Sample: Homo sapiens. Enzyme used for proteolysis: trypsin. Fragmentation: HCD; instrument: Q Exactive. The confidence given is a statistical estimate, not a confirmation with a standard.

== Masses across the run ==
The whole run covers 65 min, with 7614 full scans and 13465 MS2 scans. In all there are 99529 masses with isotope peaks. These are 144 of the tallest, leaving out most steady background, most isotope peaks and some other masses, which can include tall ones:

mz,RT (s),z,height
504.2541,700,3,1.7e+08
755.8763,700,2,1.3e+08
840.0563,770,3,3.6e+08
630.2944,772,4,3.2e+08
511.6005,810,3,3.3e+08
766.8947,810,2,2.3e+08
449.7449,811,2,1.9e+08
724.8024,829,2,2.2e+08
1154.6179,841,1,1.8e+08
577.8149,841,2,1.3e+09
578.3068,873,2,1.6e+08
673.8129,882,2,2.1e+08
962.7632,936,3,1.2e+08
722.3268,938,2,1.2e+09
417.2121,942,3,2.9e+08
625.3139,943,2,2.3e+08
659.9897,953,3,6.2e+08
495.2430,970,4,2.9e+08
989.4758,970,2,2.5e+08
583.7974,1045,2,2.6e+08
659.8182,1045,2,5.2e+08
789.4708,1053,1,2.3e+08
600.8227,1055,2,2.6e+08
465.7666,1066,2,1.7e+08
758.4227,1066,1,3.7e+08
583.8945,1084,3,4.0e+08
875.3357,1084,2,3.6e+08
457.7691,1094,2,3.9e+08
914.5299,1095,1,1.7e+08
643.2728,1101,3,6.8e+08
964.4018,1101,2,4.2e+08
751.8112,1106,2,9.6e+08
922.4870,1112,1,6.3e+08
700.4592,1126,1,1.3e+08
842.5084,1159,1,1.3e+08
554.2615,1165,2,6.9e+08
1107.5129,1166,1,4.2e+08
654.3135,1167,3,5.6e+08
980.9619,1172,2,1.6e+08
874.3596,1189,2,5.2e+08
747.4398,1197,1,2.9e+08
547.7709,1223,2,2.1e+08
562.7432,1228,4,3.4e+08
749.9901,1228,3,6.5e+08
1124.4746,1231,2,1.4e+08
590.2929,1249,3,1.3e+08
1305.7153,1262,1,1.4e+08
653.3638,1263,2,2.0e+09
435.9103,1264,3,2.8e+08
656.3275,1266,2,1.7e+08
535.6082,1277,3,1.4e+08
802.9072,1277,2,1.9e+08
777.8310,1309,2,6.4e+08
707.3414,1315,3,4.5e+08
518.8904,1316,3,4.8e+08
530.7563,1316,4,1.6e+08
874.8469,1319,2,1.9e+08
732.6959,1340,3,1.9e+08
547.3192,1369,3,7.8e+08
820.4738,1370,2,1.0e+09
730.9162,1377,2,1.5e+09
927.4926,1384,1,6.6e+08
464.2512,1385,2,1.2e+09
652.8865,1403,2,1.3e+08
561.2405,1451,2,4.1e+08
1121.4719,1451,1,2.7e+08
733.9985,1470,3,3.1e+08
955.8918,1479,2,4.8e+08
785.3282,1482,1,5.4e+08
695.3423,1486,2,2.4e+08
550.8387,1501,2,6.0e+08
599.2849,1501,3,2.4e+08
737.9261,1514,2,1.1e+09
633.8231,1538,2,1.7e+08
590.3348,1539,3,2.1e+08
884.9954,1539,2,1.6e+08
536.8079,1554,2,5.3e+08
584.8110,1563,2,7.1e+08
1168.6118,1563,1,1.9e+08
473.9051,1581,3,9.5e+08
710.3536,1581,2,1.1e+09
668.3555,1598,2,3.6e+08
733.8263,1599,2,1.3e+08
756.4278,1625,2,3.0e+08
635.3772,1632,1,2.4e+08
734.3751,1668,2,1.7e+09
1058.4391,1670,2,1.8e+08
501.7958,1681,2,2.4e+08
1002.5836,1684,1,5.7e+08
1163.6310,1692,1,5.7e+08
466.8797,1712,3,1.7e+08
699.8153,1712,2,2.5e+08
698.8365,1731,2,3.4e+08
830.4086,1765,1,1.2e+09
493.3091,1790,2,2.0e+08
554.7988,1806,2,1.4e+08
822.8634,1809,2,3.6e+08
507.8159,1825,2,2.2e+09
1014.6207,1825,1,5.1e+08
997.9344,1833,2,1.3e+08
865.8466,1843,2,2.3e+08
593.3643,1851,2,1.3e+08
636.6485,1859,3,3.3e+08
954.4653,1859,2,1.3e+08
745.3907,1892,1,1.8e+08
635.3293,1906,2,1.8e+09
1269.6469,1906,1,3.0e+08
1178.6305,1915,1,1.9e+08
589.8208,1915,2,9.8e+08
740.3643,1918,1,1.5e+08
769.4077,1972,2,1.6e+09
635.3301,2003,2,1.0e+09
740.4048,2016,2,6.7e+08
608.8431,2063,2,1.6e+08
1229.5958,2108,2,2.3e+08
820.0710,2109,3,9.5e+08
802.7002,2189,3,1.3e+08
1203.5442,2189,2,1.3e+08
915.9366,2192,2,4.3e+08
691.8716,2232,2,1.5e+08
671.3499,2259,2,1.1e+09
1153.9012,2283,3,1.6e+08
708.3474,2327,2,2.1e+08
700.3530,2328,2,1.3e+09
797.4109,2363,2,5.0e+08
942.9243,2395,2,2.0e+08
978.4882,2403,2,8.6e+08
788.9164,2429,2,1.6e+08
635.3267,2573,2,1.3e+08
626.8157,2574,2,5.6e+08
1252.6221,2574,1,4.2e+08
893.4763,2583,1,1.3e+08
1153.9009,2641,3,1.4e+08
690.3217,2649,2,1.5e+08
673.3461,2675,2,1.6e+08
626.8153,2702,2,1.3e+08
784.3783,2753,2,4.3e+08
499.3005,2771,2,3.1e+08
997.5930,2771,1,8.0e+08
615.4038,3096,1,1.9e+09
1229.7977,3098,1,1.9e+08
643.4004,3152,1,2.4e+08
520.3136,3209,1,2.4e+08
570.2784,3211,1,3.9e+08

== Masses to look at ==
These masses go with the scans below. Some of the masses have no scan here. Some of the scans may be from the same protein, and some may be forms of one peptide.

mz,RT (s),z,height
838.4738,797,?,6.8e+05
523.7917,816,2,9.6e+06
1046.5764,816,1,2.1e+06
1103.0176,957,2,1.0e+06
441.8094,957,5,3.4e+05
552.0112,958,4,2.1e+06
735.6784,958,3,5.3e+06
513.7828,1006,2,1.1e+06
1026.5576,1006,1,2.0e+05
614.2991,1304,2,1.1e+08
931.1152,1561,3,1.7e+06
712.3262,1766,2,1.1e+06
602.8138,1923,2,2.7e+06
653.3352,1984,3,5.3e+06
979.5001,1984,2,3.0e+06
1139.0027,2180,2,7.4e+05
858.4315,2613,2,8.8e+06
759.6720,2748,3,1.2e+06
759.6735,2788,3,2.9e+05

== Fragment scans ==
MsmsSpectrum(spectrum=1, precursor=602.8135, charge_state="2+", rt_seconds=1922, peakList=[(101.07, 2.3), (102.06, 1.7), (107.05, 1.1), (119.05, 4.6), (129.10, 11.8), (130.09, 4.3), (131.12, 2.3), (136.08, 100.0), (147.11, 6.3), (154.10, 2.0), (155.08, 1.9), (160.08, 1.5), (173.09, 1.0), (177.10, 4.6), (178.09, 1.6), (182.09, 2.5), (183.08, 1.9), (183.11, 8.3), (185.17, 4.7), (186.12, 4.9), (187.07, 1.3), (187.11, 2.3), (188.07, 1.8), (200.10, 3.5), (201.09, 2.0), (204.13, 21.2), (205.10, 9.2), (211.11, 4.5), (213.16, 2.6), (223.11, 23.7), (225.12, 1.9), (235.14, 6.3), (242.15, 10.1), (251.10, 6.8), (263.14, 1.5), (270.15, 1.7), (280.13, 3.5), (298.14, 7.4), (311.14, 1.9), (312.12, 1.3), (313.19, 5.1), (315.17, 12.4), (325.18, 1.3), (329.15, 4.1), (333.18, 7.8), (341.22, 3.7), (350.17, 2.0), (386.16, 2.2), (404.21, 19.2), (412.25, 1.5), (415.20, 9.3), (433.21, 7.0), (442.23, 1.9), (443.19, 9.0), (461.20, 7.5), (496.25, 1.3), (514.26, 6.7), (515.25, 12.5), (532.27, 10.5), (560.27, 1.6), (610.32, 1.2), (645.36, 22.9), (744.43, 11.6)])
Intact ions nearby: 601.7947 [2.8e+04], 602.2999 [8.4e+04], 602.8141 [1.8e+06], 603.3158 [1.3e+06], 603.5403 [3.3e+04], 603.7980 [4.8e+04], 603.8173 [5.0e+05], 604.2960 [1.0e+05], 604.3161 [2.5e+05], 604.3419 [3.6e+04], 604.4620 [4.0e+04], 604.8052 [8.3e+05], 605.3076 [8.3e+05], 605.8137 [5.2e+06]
Putative IDs:
1) [-17.0265]-QVSYVIQAEGK - 0.99
Protein: Disintegrin and metalloproteinase domain-containing protein 9 (ADAM9, Q13443)
Labelled peaks:
imm Q: 101.07
imm E: 102.06
y1-H2O+: 129.10
y1-NH3+: 130.09
imm Y: 136.08
y1+: 147.11
internal AE-CO: 173.09
internal AE-H2O: 183.08
a2+: 183.11
internal VI-CO: 185.17
y2-H2O+: 186.12
internal EG: 187.07
y2-NH3+: 187.11
internal QA: 200.10
internal AE: 201.09
y2+: 204.13
b2+: 211.11
internal VI: 213.16
internal SY-CO: 223.11
internal YV-CO: 235.14
internal IQ: 242.15
internal SY: 251.10
internal YV: 263.14
a3+: 270.15
b3-H2O+: 280.13
b3+: 298.14
internal QAE-H2O: 311.14
internal IQA: 313.19
y3-H2O+: 315.17
internal QAE: 329.15
y3+: 333.18
internal VIQ: 341.22
internal VSY: 350.17
internal QAEG: 386.16
y4+: 404.21
internal VIQA: 412.25
a4+: 433.21
internal IQAE: 442.23
b4-H2O+: 443.19
b4+: 461.20
y5-H2O+: 514.26
y5-NH3+: 515.25
y5+: 532.27
b5+: 560.27
y6+: 645.36
y7+: 744.43

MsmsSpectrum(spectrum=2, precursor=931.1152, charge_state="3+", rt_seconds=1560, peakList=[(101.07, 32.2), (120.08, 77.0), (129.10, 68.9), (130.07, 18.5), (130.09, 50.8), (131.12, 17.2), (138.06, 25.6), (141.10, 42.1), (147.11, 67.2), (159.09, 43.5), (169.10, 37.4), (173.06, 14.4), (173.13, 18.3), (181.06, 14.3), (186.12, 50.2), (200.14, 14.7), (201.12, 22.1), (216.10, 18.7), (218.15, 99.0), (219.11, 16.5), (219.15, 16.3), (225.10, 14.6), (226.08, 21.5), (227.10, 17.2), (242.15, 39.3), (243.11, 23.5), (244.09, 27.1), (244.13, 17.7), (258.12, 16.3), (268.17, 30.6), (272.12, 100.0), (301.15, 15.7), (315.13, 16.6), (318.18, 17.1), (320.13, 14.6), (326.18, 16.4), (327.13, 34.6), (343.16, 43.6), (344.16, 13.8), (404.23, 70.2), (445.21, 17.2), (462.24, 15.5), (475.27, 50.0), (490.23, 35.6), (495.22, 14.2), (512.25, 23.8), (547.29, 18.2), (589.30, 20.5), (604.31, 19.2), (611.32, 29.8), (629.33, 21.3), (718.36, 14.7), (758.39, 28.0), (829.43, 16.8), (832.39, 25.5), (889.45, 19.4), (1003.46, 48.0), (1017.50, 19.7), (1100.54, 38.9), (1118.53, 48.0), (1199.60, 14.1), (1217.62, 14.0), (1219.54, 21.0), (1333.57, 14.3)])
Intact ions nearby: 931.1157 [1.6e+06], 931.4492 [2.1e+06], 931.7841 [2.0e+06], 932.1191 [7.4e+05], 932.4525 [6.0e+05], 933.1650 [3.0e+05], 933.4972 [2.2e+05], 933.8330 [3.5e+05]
Putative IDs:
1) GDVAFVK[+57.0215]DQTVIQNTDGNNNEAWAK - 0.70
Labelled peaks:
imm Q: 101.07
imm F: 120.08
y1-H2O+: 129.10
y1-NH3+: 130.09
y1+: 147.11
imm W: 159.09
b2+: 173.06
y2-H2O+: 200.14
y2-NH3+: 201.12
internal NT: 216.10
y2+: 218.15
internal AF: 219.11
y2+ M+1: 219.15
internal IQ: 242.15
internal QN: 243.11
internal DQ: 244.09
a3+: 244.13
internal AW: 258.12
b3+: 272.12
internal K[+57.0215]D: 301.15
internal NEA: 315.13
internal VAF: 318.18
b4+: 343.16
y3+: 404.23
a5+: 462.24
y4+: 475.27
b5+: 490.23
internal FVK[+57.0215]D: 547.29
b6+: 589.30
y5+: 604.31
y6+: 718.36
y7+: 832.39
b8+: 889.45
y9+: 1003.46
b9+: 1017.50
b10-H2O+: 1100.54
b11-H2O+: 1199.60
b11+: 1217.62
y11+: 1219.54
y12+: 1333.57

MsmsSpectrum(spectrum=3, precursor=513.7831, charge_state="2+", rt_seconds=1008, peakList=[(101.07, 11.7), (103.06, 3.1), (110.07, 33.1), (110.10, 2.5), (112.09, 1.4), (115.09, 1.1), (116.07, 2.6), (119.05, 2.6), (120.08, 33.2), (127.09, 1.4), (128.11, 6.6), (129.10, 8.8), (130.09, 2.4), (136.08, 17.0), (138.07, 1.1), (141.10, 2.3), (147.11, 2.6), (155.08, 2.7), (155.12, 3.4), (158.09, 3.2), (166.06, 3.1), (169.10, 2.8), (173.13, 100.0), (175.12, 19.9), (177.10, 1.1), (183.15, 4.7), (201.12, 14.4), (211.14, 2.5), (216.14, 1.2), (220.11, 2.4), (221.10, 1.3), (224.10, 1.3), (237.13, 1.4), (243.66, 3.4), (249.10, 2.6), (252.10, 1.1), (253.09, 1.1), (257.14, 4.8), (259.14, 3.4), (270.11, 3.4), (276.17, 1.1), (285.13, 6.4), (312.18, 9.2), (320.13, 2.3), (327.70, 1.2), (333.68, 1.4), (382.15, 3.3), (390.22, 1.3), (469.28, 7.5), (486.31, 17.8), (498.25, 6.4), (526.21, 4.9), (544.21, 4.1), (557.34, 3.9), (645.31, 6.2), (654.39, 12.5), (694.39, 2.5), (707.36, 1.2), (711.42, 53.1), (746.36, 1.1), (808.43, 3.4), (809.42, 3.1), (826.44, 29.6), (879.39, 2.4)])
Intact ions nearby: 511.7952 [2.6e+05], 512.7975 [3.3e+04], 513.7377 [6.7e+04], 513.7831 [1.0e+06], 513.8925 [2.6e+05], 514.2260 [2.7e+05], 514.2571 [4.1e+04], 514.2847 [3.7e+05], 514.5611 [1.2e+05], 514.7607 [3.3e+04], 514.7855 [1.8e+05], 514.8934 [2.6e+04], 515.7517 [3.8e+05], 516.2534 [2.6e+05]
Putative IDs:
1) TVDGPAPLTR - 0.99
Protein: Proprotein convertase subtilisin/kexin type 5 (PCSK5, Q92824)
Labelled peaks:
imm R-NH3: 112.09
internal GP-CO: 127.09
internal PA-CO: 141.10
internal GP: 155.08
y1-NH3+: 158.09
internal PA: 169.10
a2+: 173.13
y1+: 175.12
internal PL-CO: 183.15
b2+: 201.12
internal PL: 211.14
y2-NH3+: 259.14
internal DGP: 270.11
y2+: 276.17
y6++: 327.70
y4-NH3+: 469.28
y4+: 486.31
y5+: 557.34
y6+: 654.39
y7-NH3+: 694.39
y7+: 711.42
y8-H2O+: 808.43
y8-NH3+: 809.42
y8+: 826.44
Probably mixed in: HFDGSYSTFGEHR (3+, m/z 513.89): b2+ 285.13, y2+ 312.18, y4+ 498.25, b5+ 544.21, y5+ 645.31, y6+ 746.36

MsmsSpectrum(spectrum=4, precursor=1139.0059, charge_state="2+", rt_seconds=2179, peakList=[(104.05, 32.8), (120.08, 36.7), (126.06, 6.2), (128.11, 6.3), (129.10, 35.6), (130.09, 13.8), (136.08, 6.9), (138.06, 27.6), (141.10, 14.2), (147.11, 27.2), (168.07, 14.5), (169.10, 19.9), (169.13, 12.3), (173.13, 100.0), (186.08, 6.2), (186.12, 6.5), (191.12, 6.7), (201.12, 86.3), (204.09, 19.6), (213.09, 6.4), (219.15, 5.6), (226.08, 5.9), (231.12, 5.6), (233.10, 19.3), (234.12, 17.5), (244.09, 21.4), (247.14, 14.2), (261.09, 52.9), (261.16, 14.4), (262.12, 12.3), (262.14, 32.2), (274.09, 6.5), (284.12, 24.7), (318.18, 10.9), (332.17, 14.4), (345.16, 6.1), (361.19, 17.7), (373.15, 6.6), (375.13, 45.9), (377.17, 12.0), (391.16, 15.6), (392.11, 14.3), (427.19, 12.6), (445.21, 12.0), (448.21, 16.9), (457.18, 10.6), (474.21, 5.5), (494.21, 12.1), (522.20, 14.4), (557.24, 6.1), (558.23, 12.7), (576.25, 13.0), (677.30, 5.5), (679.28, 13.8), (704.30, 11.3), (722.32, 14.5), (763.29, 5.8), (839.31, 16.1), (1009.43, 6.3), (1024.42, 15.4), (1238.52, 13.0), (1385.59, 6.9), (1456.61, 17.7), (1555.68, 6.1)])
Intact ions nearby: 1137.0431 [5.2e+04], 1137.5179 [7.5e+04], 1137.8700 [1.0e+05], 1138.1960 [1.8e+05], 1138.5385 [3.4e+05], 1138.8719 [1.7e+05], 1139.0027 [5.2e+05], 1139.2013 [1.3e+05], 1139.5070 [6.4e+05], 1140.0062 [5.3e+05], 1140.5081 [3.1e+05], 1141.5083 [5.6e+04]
Putative IDs:
1) TVMENFVAFVDK[+57.0215]C[+57.0215]C[+57.0215]AADDK - 0.90
Labelled peaks:
imm M: 104.05
imm F: 120.08
y1-H2O+: 129.10
y1-NH3+: 130.09
y1+: 147.11
a2+: 173.13
b2+: 201.12
internal FV-CO: 219.15
internal EN-H2O: 226.08
internal VM: 231.12
internal ME-CO: 233.10
internal NF-CO: 234.12
internal EN: 244.09
internal FV: 247.14
internal ME: 261.09
internal NF: 262.12
y2+: 262.14
internal FVA: 318.18
b3+: 332.17
internal NFV: 361.19
internal ENF-H2O: 373.15
internal MEN: 375.13
y3+: 377.17
internal ENF: 391.16
internal C[+57.0215]C[+57.0215]A: 392.11
y4+: 448.21
internal VMEN: 474.21
internal MENF: 522.20
b5-H2O+: 557.24
b5-NH3+: 558.23
y6+: 679.28
b6-H2O+: 704.30
b6+: 722.32
y7+: 839.31
y8+: 1024.42
y10+: 1238.52
y11+: 1385.59
y12+: 1456.61
y13+: 1555.68

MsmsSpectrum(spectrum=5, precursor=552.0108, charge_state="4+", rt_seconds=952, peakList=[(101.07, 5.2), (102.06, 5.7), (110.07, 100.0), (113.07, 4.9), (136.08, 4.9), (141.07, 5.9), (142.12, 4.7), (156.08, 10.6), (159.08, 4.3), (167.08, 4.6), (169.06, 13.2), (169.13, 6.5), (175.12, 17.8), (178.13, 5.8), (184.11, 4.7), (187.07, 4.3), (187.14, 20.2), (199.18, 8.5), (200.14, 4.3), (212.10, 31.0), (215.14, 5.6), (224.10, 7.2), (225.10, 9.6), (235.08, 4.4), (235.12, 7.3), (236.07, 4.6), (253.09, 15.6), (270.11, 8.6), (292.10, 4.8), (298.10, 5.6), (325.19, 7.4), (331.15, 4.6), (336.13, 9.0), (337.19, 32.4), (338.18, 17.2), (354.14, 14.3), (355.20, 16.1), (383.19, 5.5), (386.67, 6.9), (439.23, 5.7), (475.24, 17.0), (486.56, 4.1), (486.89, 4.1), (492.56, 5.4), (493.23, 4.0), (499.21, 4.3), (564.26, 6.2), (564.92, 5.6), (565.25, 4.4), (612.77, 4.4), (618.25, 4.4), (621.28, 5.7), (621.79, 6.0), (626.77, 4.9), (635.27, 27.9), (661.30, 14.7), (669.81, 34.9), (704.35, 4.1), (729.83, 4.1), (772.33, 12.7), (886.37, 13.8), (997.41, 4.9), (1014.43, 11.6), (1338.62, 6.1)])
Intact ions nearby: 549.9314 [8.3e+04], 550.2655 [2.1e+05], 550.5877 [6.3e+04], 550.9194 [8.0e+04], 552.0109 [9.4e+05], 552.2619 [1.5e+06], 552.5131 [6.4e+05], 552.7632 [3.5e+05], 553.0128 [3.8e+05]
Putative IDs:
1) EGTLITDHPNIQNHC[+57.0215]HYR - 0.99
Protein: Disintegrin and metalloproteinase domain-containing protein 9 (ADAM9, Q13443)
Labelled peaks:
imm Q: 101.07
a1+: 102.06
imm H: 110.07
imm Y: 136.08
a2+: 159.08
b2-H2O+: 169.06
y1+: 175.12
internal PN-CO: 184.11
b2+: 187.07
internal TL-CO: 187.14
internal PN: 212.10
internal TL: 215.14
internal DH-CO: 225.10
internal HP: 235.12
internal DH: 253.09
b3-H2O+: 270.11
internal HC[+57.0215]: 298.10
internal PNI: 325.19
internal TDH-H2O: 336.13
y2+: 338.18
internal TDH: 354.14
b4-H2O+: 383.19
y5++: 386.67
y3+: 475.24
y11+++: 492.56
y7-NH3++: 499.21
y8++: 564.26
y9-NH3++: 612.77
y9++: 621.28
y9++ M+1: 621.79
y4+: 635.27
y10-NH3++: 661.30
y10++: 669.81
internal PNIQNH: 704.35
y5+: 772.33
y6+: 886.37
y7-NH3+: 997.41
y7+: 1014.43
y10+: 1338.62

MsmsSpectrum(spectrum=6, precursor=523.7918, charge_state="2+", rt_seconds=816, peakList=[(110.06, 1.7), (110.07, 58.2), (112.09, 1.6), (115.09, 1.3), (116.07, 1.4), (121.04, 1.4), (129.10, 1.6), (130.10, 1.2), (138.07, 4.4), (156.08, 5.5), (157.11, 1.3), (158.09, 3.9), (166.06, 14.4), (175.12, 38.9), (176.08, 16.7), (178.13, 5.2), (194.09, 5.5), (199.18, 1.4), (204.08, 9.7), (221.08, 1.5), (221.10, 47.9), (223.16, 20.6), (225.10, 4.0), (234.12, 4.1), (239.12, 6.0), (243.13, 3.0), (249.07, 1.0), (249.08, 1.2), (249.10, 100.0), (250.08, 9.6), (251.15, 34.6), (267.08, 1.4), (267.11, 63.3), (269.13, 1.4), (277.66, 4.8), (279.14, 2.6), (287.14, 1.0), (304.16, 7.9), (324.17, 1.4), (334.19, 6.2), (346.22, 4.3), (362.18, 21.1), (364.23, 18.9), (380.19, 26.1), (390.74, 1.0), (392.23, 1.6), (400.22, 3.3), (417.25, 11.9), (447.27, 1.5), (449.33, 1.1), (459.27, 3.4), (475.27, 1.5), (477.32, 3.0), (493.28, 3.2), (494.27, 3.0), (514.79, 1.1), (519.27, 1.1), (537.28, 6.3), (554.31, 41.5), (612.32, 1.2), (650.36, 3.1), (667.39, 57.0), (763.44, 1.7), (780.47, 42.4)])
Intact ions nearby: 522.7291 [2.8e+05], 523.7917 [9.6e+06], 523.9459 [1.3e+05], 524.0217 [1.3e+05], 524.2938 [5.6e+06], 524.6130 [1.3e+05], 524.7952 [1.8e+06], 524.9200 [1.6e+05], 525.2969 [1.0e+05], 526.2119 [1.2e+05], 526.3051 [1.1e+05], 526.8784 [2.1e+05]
Putative IDs:
1) EHIIHLER - 0.99
Protein: Disintegrin and metalloproteinase domain-containing protein 9 (ADAM9, Q13443)
Labelled peaks:
imm H: 110.07
imm R-NH3: 112.09
y1-H2O+: 157.11
y1-NH3+: 158.09
y1+: 175.12
internal HI-CO: 223.16
a2+: 239.12
internal LE: 243.13
b2-H2O+: 249.10
internal HI: 251.15
b2+: 267.11
y4++: 277.66
y2-NH3+: 287.14
y2+: 304.16
b3-H2O+: 362.18
internal HII: 364.23
b3+: 380.19
y6++: 390.74
y3-NH3+: 400.22
y3+: 417.25
y7++: 459.27
b4-H2O+: 475.27
internal IIHL: 477.32
b4+: 493.28
precursor-H2O++: 514.79
y4-NH3+: 537.28
y4+: 554.31
b5-H2O+: 612.32
y5-NH3+: 650.36
y5+: 667.39
y6-NH3+: 763.44
y6+: 780.47

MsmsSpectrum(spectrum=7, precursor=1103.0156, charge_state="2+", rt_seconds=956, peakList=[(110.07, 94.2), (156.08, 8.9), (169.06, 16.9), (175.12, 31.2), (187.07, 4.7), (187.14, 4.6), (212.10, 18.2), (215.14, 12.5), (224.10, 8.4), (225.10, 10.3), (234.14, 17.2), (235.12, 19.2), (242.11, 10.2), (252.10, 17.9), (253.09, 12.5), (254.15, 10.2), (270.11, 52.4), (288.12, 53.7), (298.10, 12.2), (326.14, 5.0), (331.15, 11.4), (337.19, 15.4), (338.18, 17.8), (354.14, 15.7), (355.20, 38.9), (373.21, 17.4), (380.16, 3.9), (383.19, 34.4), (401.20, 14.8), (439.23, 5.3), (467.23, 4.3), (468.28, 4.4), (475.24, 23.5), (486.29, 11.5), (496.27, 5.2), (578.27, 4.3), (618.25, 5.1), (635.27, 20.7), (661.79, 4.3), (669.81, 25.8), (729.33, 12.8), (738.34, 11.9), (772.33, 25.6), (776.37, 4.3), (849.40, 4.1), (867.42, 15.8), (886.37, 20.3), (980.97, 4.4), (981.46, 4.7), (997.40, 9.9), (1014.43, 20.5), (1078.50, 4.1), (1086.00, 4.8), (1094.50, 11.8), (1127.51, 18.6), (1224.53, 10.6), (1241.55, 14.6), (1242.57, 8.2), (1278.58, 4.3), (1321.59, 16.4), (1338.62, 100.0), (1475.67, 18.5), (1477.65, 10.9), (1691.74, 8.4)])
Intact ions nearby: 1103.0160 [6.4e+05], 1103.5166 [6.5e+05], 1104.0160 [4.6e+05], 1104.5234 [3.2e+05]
The same neutral mass as scan 5, at another charge and at about the same time. Recurring here: scan 5's y2+, y3+, y4+, y5+, y6+, y7+, y10+ and y10++.
Putative IDs:
1) EGTLITDHPNIQNHC[+57.0215]HYR - 0.99
Protein: Disintegrin and metalloproteinase domain-containing protein 9 (ADAM9, Q13443)
Labelled peaks:
imm H: 110.07
b2-H2O+: 169.06
y1+: 175.12
b2+: 187.07
internal TL-CO: 187.14
internal PN: 212.10
internal TL: 215.14
internal DH-CO: 225.10
internal HP: 235.12
internal DH: 253.09
b3-H2O+: 270.11
b3+: 288.12
internal HC[+57.0215]: 298.10
y2+: 338.18
internal TDH: 354.14
a4+: 373.21
b4-H2O+: 383.19
b4+: 401.20
internal ITDH: 467.23
y3+: 475.24
b5-H2O+: 496.27
y4-NH3+: 618.25
y4+: 635.27
y10++: 669.81
y11++: 738.34
y5+: 772.33
b8-H2O+: 849.40
b8+: 867.42
y6+: 886.37
y7-NH3+: 997.40
y7+: 1014.43
b10+: 1078.50
precursor-NH3++: 1094.50
y8+: 1127.51
y9-NH3+: 1224.53
y9+: 1241.55
y10-NH3+: 1321.59
y10+: 1338.62
y11+: 1475.67
y13+: 1691.74

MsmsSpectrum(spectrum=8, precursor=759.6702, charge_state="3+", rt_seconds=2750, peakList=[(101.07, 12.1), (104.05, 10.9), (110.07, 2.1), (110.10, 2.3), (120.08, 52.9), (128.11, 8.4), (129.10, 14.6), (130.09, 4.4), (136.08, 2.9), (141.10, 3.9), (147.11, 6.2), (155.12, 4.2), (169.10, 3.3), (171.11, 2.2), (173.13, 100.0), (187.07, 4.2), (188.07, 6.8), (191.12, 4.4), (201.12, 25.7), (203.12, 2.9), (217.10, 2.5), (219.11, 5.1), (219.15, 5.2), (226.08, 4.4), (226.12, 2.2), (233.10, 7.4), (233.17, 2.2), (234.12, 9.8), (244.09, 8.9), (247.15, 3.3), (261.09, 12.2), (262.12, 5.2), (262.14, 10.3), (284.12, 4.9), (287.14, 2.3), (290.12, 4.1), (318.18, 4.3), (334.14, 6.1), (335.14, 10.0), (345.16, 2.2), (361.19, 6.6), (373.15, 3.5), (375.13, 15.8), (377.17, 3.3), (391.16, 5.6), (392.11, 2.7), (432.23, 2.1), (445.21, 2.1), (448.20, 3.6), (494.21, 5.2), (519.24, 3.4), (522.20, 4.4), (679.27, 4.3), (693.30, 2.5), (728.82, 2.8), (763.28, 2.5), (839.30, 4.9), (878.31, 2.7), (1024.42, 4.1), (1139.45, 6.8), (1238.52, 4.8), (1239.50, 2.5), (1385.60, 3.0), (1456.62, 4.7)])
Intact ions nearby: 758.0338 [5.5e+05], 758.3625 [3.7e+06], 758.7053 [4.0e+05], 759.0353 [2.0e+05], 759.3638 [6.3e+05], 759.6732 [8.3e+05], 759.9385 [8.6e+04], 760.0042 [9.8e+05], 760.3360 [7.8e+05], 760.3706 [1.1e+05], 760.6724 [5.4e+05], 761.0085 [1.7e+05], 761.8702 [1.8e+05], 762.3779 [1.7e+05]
The same neutral mass as scan 4, in a different charge state, but 10 min later. Recurring here: that scan's y3+, y4+, y6+, y7+, y8+, y10+, y11+ and y12+.
Putative IDs:
1) TVMENFVAFVDK[+57.0215]C[+57.0215]C[+57.0215]AADDK - 0.90
Labelled peaks:
imm M: 104.05
imm F: 120.08
y1-H2O+: 129.10
y1-NH3+: 130.09
y1+: 147.11
internal VA: 171.11
a2+: 173.13
internal AD: 187.07
internal AF-CO: 191.12
b2+: 201.12
internal AF: 219.11
internal FV-CO: 219.15
internal EN-H2O: 226.08
internal ME-CO: 233.10
internal NF-CO: 234.12
internal EN: 244.09
internal FV: 247.15
internal ME: 261.09
internal NF: 262.12
y2+: 262.14
internal FVA: 318.18
internal NFV: 361.19
internal ENF-H2O: 373.15
internal MEN: 375.13
y3+: 377.17
internal ENF: 391.16
internal C[+57.0215]C[+57.0215]A: 392.11
internal NFVA: 432.23
y4+: 448.20
y5+: 519.24
internal MENF: 522.20
y6+: 679.27
y11++: 693.30
y12++: 728.82
y7+: 839.30
y8+: 1024.42
y9+: 1139.45
y10+: 1238.52
y11+: 1385.60
y12+: 1456.62

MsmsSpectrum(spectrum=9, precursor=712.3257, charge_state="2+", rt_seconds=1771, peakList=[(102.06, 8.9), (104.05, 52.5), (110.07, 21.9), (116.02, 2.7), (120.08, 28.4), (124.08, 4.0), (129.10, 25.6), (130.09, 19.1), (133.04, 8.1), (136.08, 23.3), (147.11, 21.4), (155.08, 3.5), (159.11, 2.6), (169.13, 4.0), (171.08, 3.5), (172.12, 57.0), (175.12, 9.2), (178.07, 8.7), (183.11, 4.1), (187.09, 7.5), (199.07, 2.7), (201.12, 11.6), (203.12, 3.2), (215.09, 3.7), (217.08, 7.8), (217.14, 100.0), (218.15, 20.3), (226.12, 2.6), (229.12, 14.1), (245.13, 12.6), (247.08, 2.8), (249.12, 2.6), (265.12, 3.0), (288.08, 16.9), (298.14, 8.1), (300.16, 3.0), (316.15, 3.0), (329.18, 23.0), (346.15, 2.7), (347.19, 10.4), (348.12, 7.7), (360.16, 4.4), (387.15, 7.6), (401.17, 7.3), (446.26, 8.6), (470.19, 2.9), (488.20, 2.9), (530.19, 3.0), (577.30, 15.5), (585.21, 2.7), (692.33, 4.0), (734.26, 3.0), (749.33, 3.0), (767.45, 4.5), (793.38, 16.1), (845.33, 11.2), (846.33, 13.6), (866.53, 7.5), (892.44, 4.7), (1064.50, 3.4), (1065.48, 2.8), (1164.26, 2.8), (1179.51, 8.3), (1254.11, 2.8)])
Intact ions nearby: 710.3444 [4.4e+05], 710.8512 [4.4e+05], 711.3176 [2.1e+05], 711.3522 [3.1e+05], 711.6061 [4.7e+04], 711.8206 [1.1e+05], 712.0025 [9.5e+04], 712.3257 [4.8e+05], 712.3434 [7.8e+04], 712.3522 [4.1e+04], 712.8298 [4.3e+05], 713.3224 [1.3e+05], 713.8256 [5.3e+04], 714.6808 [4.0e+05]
Putative IDs:
1) MLDGDVTDMVEAK - 0.99
Protein: Proprotein convertase subtilisin/kexin type 5 (PCSK5, Q92824)
Labelled peaks:
imm E: 102.06
imm M: 104.05
y1-H2O+: 129.10
y1-NH3+: 130.09
y1+: 147.11
internal TD-H2O: 199.07
y2-NH3+: 201.12
internal TD: 217.08
a2+: 217.14
y2+: 218.15
internal LD: 229.12
b2+: 245.13
internal DM: 247.08
internal DGD: 288.08
internal DVT-H2O: 298.14
internal VEA: 300.16
internal DVT: 316.15
y3-H2O+: 329.18
internal DMV: 346.15
y3+: 347.19
internal TDM: 348.12
b3+: 360.16
internal DGDV: 387.15
internal LDGD: 401.17
y4+: 446.26
y5+: 577.30
y6+: 692.33
y7+: 793.38
y8+: 892.44
y10+: 1064.50
y11+: 1179.51

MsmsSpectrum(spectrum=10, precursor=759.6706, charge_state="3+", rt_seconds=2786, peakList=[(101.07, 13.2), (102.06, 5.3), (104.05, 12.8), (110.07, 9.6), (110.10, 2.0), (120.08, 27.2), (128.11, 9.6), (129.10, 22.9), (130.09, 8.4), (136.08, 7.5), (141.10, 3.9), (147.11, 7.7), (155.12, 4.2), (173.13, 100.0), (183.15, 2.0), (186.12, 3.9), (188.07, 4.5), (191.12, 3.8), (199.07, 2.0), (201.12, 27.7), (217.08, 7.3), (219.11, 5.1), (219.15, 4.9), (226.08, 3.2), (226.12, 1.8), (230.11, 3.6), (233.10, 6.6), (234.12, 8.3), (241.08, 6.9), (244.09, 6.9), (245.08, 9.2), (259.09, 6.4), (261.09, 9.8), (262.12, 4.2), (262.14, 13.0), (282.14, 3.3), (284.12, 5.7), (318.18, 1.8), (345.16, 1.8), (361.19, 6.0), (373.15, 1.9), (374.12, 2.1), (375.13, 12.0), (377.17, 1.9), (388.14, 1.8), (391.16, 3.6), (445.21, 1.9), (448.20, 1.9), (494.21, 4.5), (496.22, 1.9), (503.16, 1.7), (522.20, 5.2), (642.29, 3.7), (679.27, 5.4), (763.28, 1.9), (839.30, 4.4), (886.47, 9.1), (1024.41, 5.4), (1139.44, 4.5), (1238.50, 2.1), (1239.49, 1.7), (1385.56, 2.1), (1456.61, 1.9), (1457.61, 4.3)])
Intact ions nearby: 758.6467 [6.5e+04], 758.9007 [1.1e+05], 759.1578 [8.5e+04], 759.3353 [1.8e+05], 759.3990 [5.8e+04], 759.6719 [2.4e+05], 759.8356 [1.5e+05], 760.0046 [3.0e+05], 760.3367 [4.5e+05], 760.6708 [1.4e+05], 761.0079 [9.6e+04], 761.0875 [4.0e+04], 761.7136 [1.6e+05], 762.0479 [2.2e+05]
The same precursor as scan 8. Recurring here: that scan's y3+, y4+, y6+, y7+, y8+, y9+, y10+ and y12+.
Putative IDs:
1) TVMENFVAFVDK[+57.0215]C[+57.0215]C[+57.0215]AADDK - 0.90
Labelled peaks:
imm E: 102.06
imm M: 104.05
imm F: 120.08
y1-H2O+: 129.10
y1-NH3+: 130.09
y1+: 147.11
a2+: 173.13
internal AF-CO: 191.12
b2+: 201.12
internal AF: 219.11
internal EN-H2O: 226.08
internal ME-CO: 233.10
internal NF-CO: 234.12
internal EN: 244.09
internal ME: 261.09
internal NF: 262.12
y2+: 262.14
internal FVA: 318.18
internal NFV: 361.19
internal ENF-H2O: 373.15
internal MEN: 375.13
y3+: 377.17
internal ENF: 391.16
y4+: 448.20
internal MENF: 522.20
y6+: 679.27
y7+: 839.30
y8+: 1024.41
y9+: 1139.44
y10+: 1238.50
y11+: 1385.56
y12+: 1456.61

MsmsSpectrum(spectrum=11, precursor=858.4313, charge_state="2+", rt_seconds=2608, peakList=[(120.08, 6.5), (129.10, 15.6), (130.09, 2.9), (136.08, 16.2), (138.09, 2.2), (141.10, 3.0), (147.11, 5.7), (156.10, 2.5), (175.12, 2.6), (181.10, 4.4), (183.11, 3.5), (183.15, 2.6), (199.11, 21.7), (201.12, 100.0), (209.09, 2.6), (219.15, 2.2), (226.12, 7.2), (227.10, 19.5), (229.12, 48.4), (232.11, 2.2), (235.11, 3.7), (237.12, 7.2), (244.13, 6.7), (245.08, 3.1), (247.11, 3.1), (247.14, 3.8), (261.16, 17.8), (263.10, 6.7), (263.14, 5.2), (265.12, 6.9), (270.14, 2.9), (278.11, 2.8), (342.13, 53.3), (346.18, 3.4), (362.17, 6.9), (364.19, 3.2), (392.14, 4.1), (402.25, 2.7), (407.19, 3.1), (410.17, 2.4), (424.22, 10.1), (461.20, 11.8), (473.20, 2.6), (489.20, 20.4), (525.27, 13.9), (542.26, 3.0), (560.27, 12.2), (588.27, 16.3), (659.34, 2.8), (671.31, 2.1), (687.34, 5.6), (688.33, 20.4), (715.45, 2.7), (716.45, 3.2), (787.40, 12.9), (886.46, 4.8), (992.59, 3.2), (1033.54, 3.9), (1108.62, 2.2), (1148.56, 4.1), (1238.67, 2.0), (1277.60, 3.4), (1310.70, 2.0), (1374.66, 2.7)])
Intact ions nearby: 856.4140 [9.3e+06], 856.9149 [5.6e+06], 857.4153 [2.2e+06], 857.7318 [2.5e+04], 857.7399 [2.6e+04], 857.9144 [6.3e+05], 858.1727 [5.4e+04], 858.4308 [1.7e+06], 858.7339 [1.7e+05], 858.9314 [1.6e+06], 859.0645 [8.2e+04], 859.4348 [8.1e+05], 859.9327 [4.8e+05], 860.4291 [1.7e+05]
Putative IDs:
1) DLLPEDFVVYTYNK - 0.99
Protein: Disintegrin and metalloproteinase domain-containing protein 9 (ADAM9, Q13443)
Labelled peaks:
imm F: 120.08
y1-H2O+: 129.10
y1-NH3+: 130.09
imm Y: 136.08
y1+: 147.11
internal PE-CO: 199.11
a2+: 201.12
internal PE-H2O: 209.09
internal FV-CO: 219.15
internal PE: 227.10
b2+: 229.12
internal DF-CO: 235.11
internal YT-CO: 237.12
y2-NH3+: 244.13
internal ED: 245.08
internal YT-H2O: 247.11
internal FV: 247.14
y2+: 261.16
internal DF: 263.10
internal VY: 263.14
internal YT: 265.12
internal YN: 278.11
internal PED: 342.13
internal VYT-H2O: 346.18
internal DFV: 362.17
internal VYT: 364.19
y3-NH3+: 407.19
y3+: 424.22
internal PEDF: 489.20
y4+: 525.27
internal PEDFV: 588.27
y5-NH3+: 671.31
internal PEDFVV: 687.34
y5+: 688.33
y6+: 787.40
y7+: 886.46
y8+: 1033.54
y9+: 1148.56
y10+: 1277.60
y11+: 1374.66

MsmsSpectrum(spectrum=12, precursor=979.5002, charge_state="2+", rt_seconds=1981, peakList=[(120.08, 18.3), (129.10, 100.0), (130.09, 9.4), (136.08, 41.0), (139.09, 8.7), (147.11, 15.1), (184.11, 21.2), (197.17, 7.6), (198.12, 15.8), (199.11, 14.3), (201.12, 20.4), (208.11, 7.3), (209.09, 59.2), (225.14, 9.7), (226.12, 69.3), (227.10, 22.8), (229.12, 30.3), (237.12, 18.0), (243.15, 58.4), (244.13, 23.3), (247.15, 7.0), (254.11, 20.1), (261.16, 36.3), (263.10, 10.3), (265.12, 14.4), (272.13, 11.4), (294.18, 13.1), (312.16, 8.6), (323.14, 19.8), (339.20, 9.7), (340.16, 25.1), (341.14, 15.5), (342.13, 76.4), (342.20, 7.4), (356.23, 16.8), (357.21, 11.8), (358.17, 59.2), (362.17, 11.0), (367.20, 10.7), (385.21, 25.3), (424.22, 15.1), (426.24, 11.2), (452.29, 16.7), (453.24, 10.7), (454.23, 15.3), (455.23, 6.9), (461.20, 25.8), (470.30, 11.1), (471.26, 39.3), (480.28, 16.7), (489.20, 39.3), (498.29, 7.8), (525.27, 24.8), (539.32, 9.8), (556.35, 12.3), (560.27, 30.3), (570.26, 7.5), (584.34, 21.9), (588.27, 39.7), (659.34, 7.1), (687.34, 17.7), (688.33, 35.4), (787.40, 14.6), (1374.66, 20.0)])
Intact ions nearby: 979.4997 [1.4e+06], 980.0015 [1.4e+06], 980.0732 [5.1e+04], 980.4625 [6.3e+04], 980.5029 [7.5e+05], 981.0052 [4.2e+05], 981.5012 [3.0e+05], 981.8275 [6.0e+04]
Compared with scan 11, this peptide measures about 242.14 Da heavier. The peaks in common include that scan's y1+, y2+, y3+, y4+, y5+, y6+ and y11+. Shifted by that mass: scan 11's b2+ to 471.26 (b4+ here).
Putative IDs:
1) NKDLLPEDFVVYTYNK - 0.99
Protein: Disintegrin and metalloproteinase domain-containing protein 9 (ADAM9, Q13443)
Labelled peaks:
imm F: 120.08
y1-H2O+: 129.10
y1-NH3+: 130.09
imm Y: 136.08
y1+: 147.11
internal PE-CO: 199.11
internal DL-CO: 201.12
internal PE-H2O: 209.09
b2-H2O+: 225.14
b2-NH3+: 226.12
internal PE: 227.10
internal DL: 229.12
internal YT-CO: 237.12
b2+: 243.15
y2-NH3+: 244.13
internal FV: 247.15
y2+: 261.16
internal DF: 263.10
internal YT: 265.12
b3-H2O+: 340.16
b3-NH3+: 341.14
internal PED: 342.13
internal DLL: 342.20
internal KDL: 357.21
b3+: 358.17
internal DFV: 362.17
y3+: 424.22
b4-H2O+: 453.24
b4-NH3+: 454.23
internal KDLL: 470.30
b4+: 471.26
internal PEDF: 489.20
y4+: 525.27
a5+: 556.35
b5+: 584.34
internal PEDFV: 588.27
internal PEDFVV: 687.34
y5+: 688.33
y6+: 787.40
y11+: 1374.66

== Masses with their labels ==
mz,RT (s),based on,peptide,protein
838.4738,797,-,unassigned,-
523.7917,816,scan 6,EHIIHLER,ADAM9
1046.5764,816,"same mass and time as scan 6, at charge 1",EHIIHLER,ADAM9
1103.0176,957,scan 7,EGTLITDHPNIQNHC[+57.0215]HYR,ADAM9
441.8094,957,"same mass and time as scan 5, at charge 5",EGTLITDHPNIQNHC[+57.0215]HYR,ADAM9
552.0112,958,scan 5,EGTLITDHPNIQNHC[+57.0215]HYR,ADAM9
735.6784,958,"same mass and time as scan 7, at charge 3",EGTLITDHPNIQNHC[+57.0215]HYR,ADAM9
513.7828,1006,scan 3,TVDGPAPLTR,PCSK5
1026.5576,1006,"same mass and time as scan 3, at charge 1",TVDGPAPLTR,PCSK5
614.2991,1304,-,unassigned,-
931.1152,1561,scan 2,GDVAFVK[+57.0215]DQTVIQNTDGNNNEAWAK (uncertain),-
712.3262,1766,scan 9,MLDGDVTDMVEAK,PCSK5
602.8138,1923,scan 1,[-17.0265]-QVSYVIQAEGK,ADAM9
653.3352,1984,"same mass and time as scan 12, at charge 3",NKDLLPEDFVVYTYNK,ADAM9
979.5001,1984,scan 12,NKDLLPEDFVVYTYNK,ADAM9
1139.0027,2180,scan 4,TVMENFVAFVDK[+57.0215]C[+57.0215]C[+57.0215]AADDK,-
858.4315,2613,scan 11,DLLPEDFVVYTYNK,ADAM9
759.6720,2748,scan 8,TVMENFVAFVDK[+57.0215]C[+57.0215]C[+57.0215]AADDK,-
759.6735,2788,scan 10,TVMENFVAFVDK[+57.0215]C[+57.0215]C[+57.0215]AADDK,-

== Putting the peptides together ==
- Scans 1, 5, 6, 7, 11 and 12: 5 peptides of Disintegrin and metalloproteinase domain-containing protein 9 (ADAM9, Q13443). These scans cover residues 65-117 of its 819 residues.
- Scans 3 and 9: 2 peptides of Proprotein convertase subtilisin/kexin type 5 (PCSK5, Q92824). These scans cover residues 244-256 and 280-289 of its 1860 residues.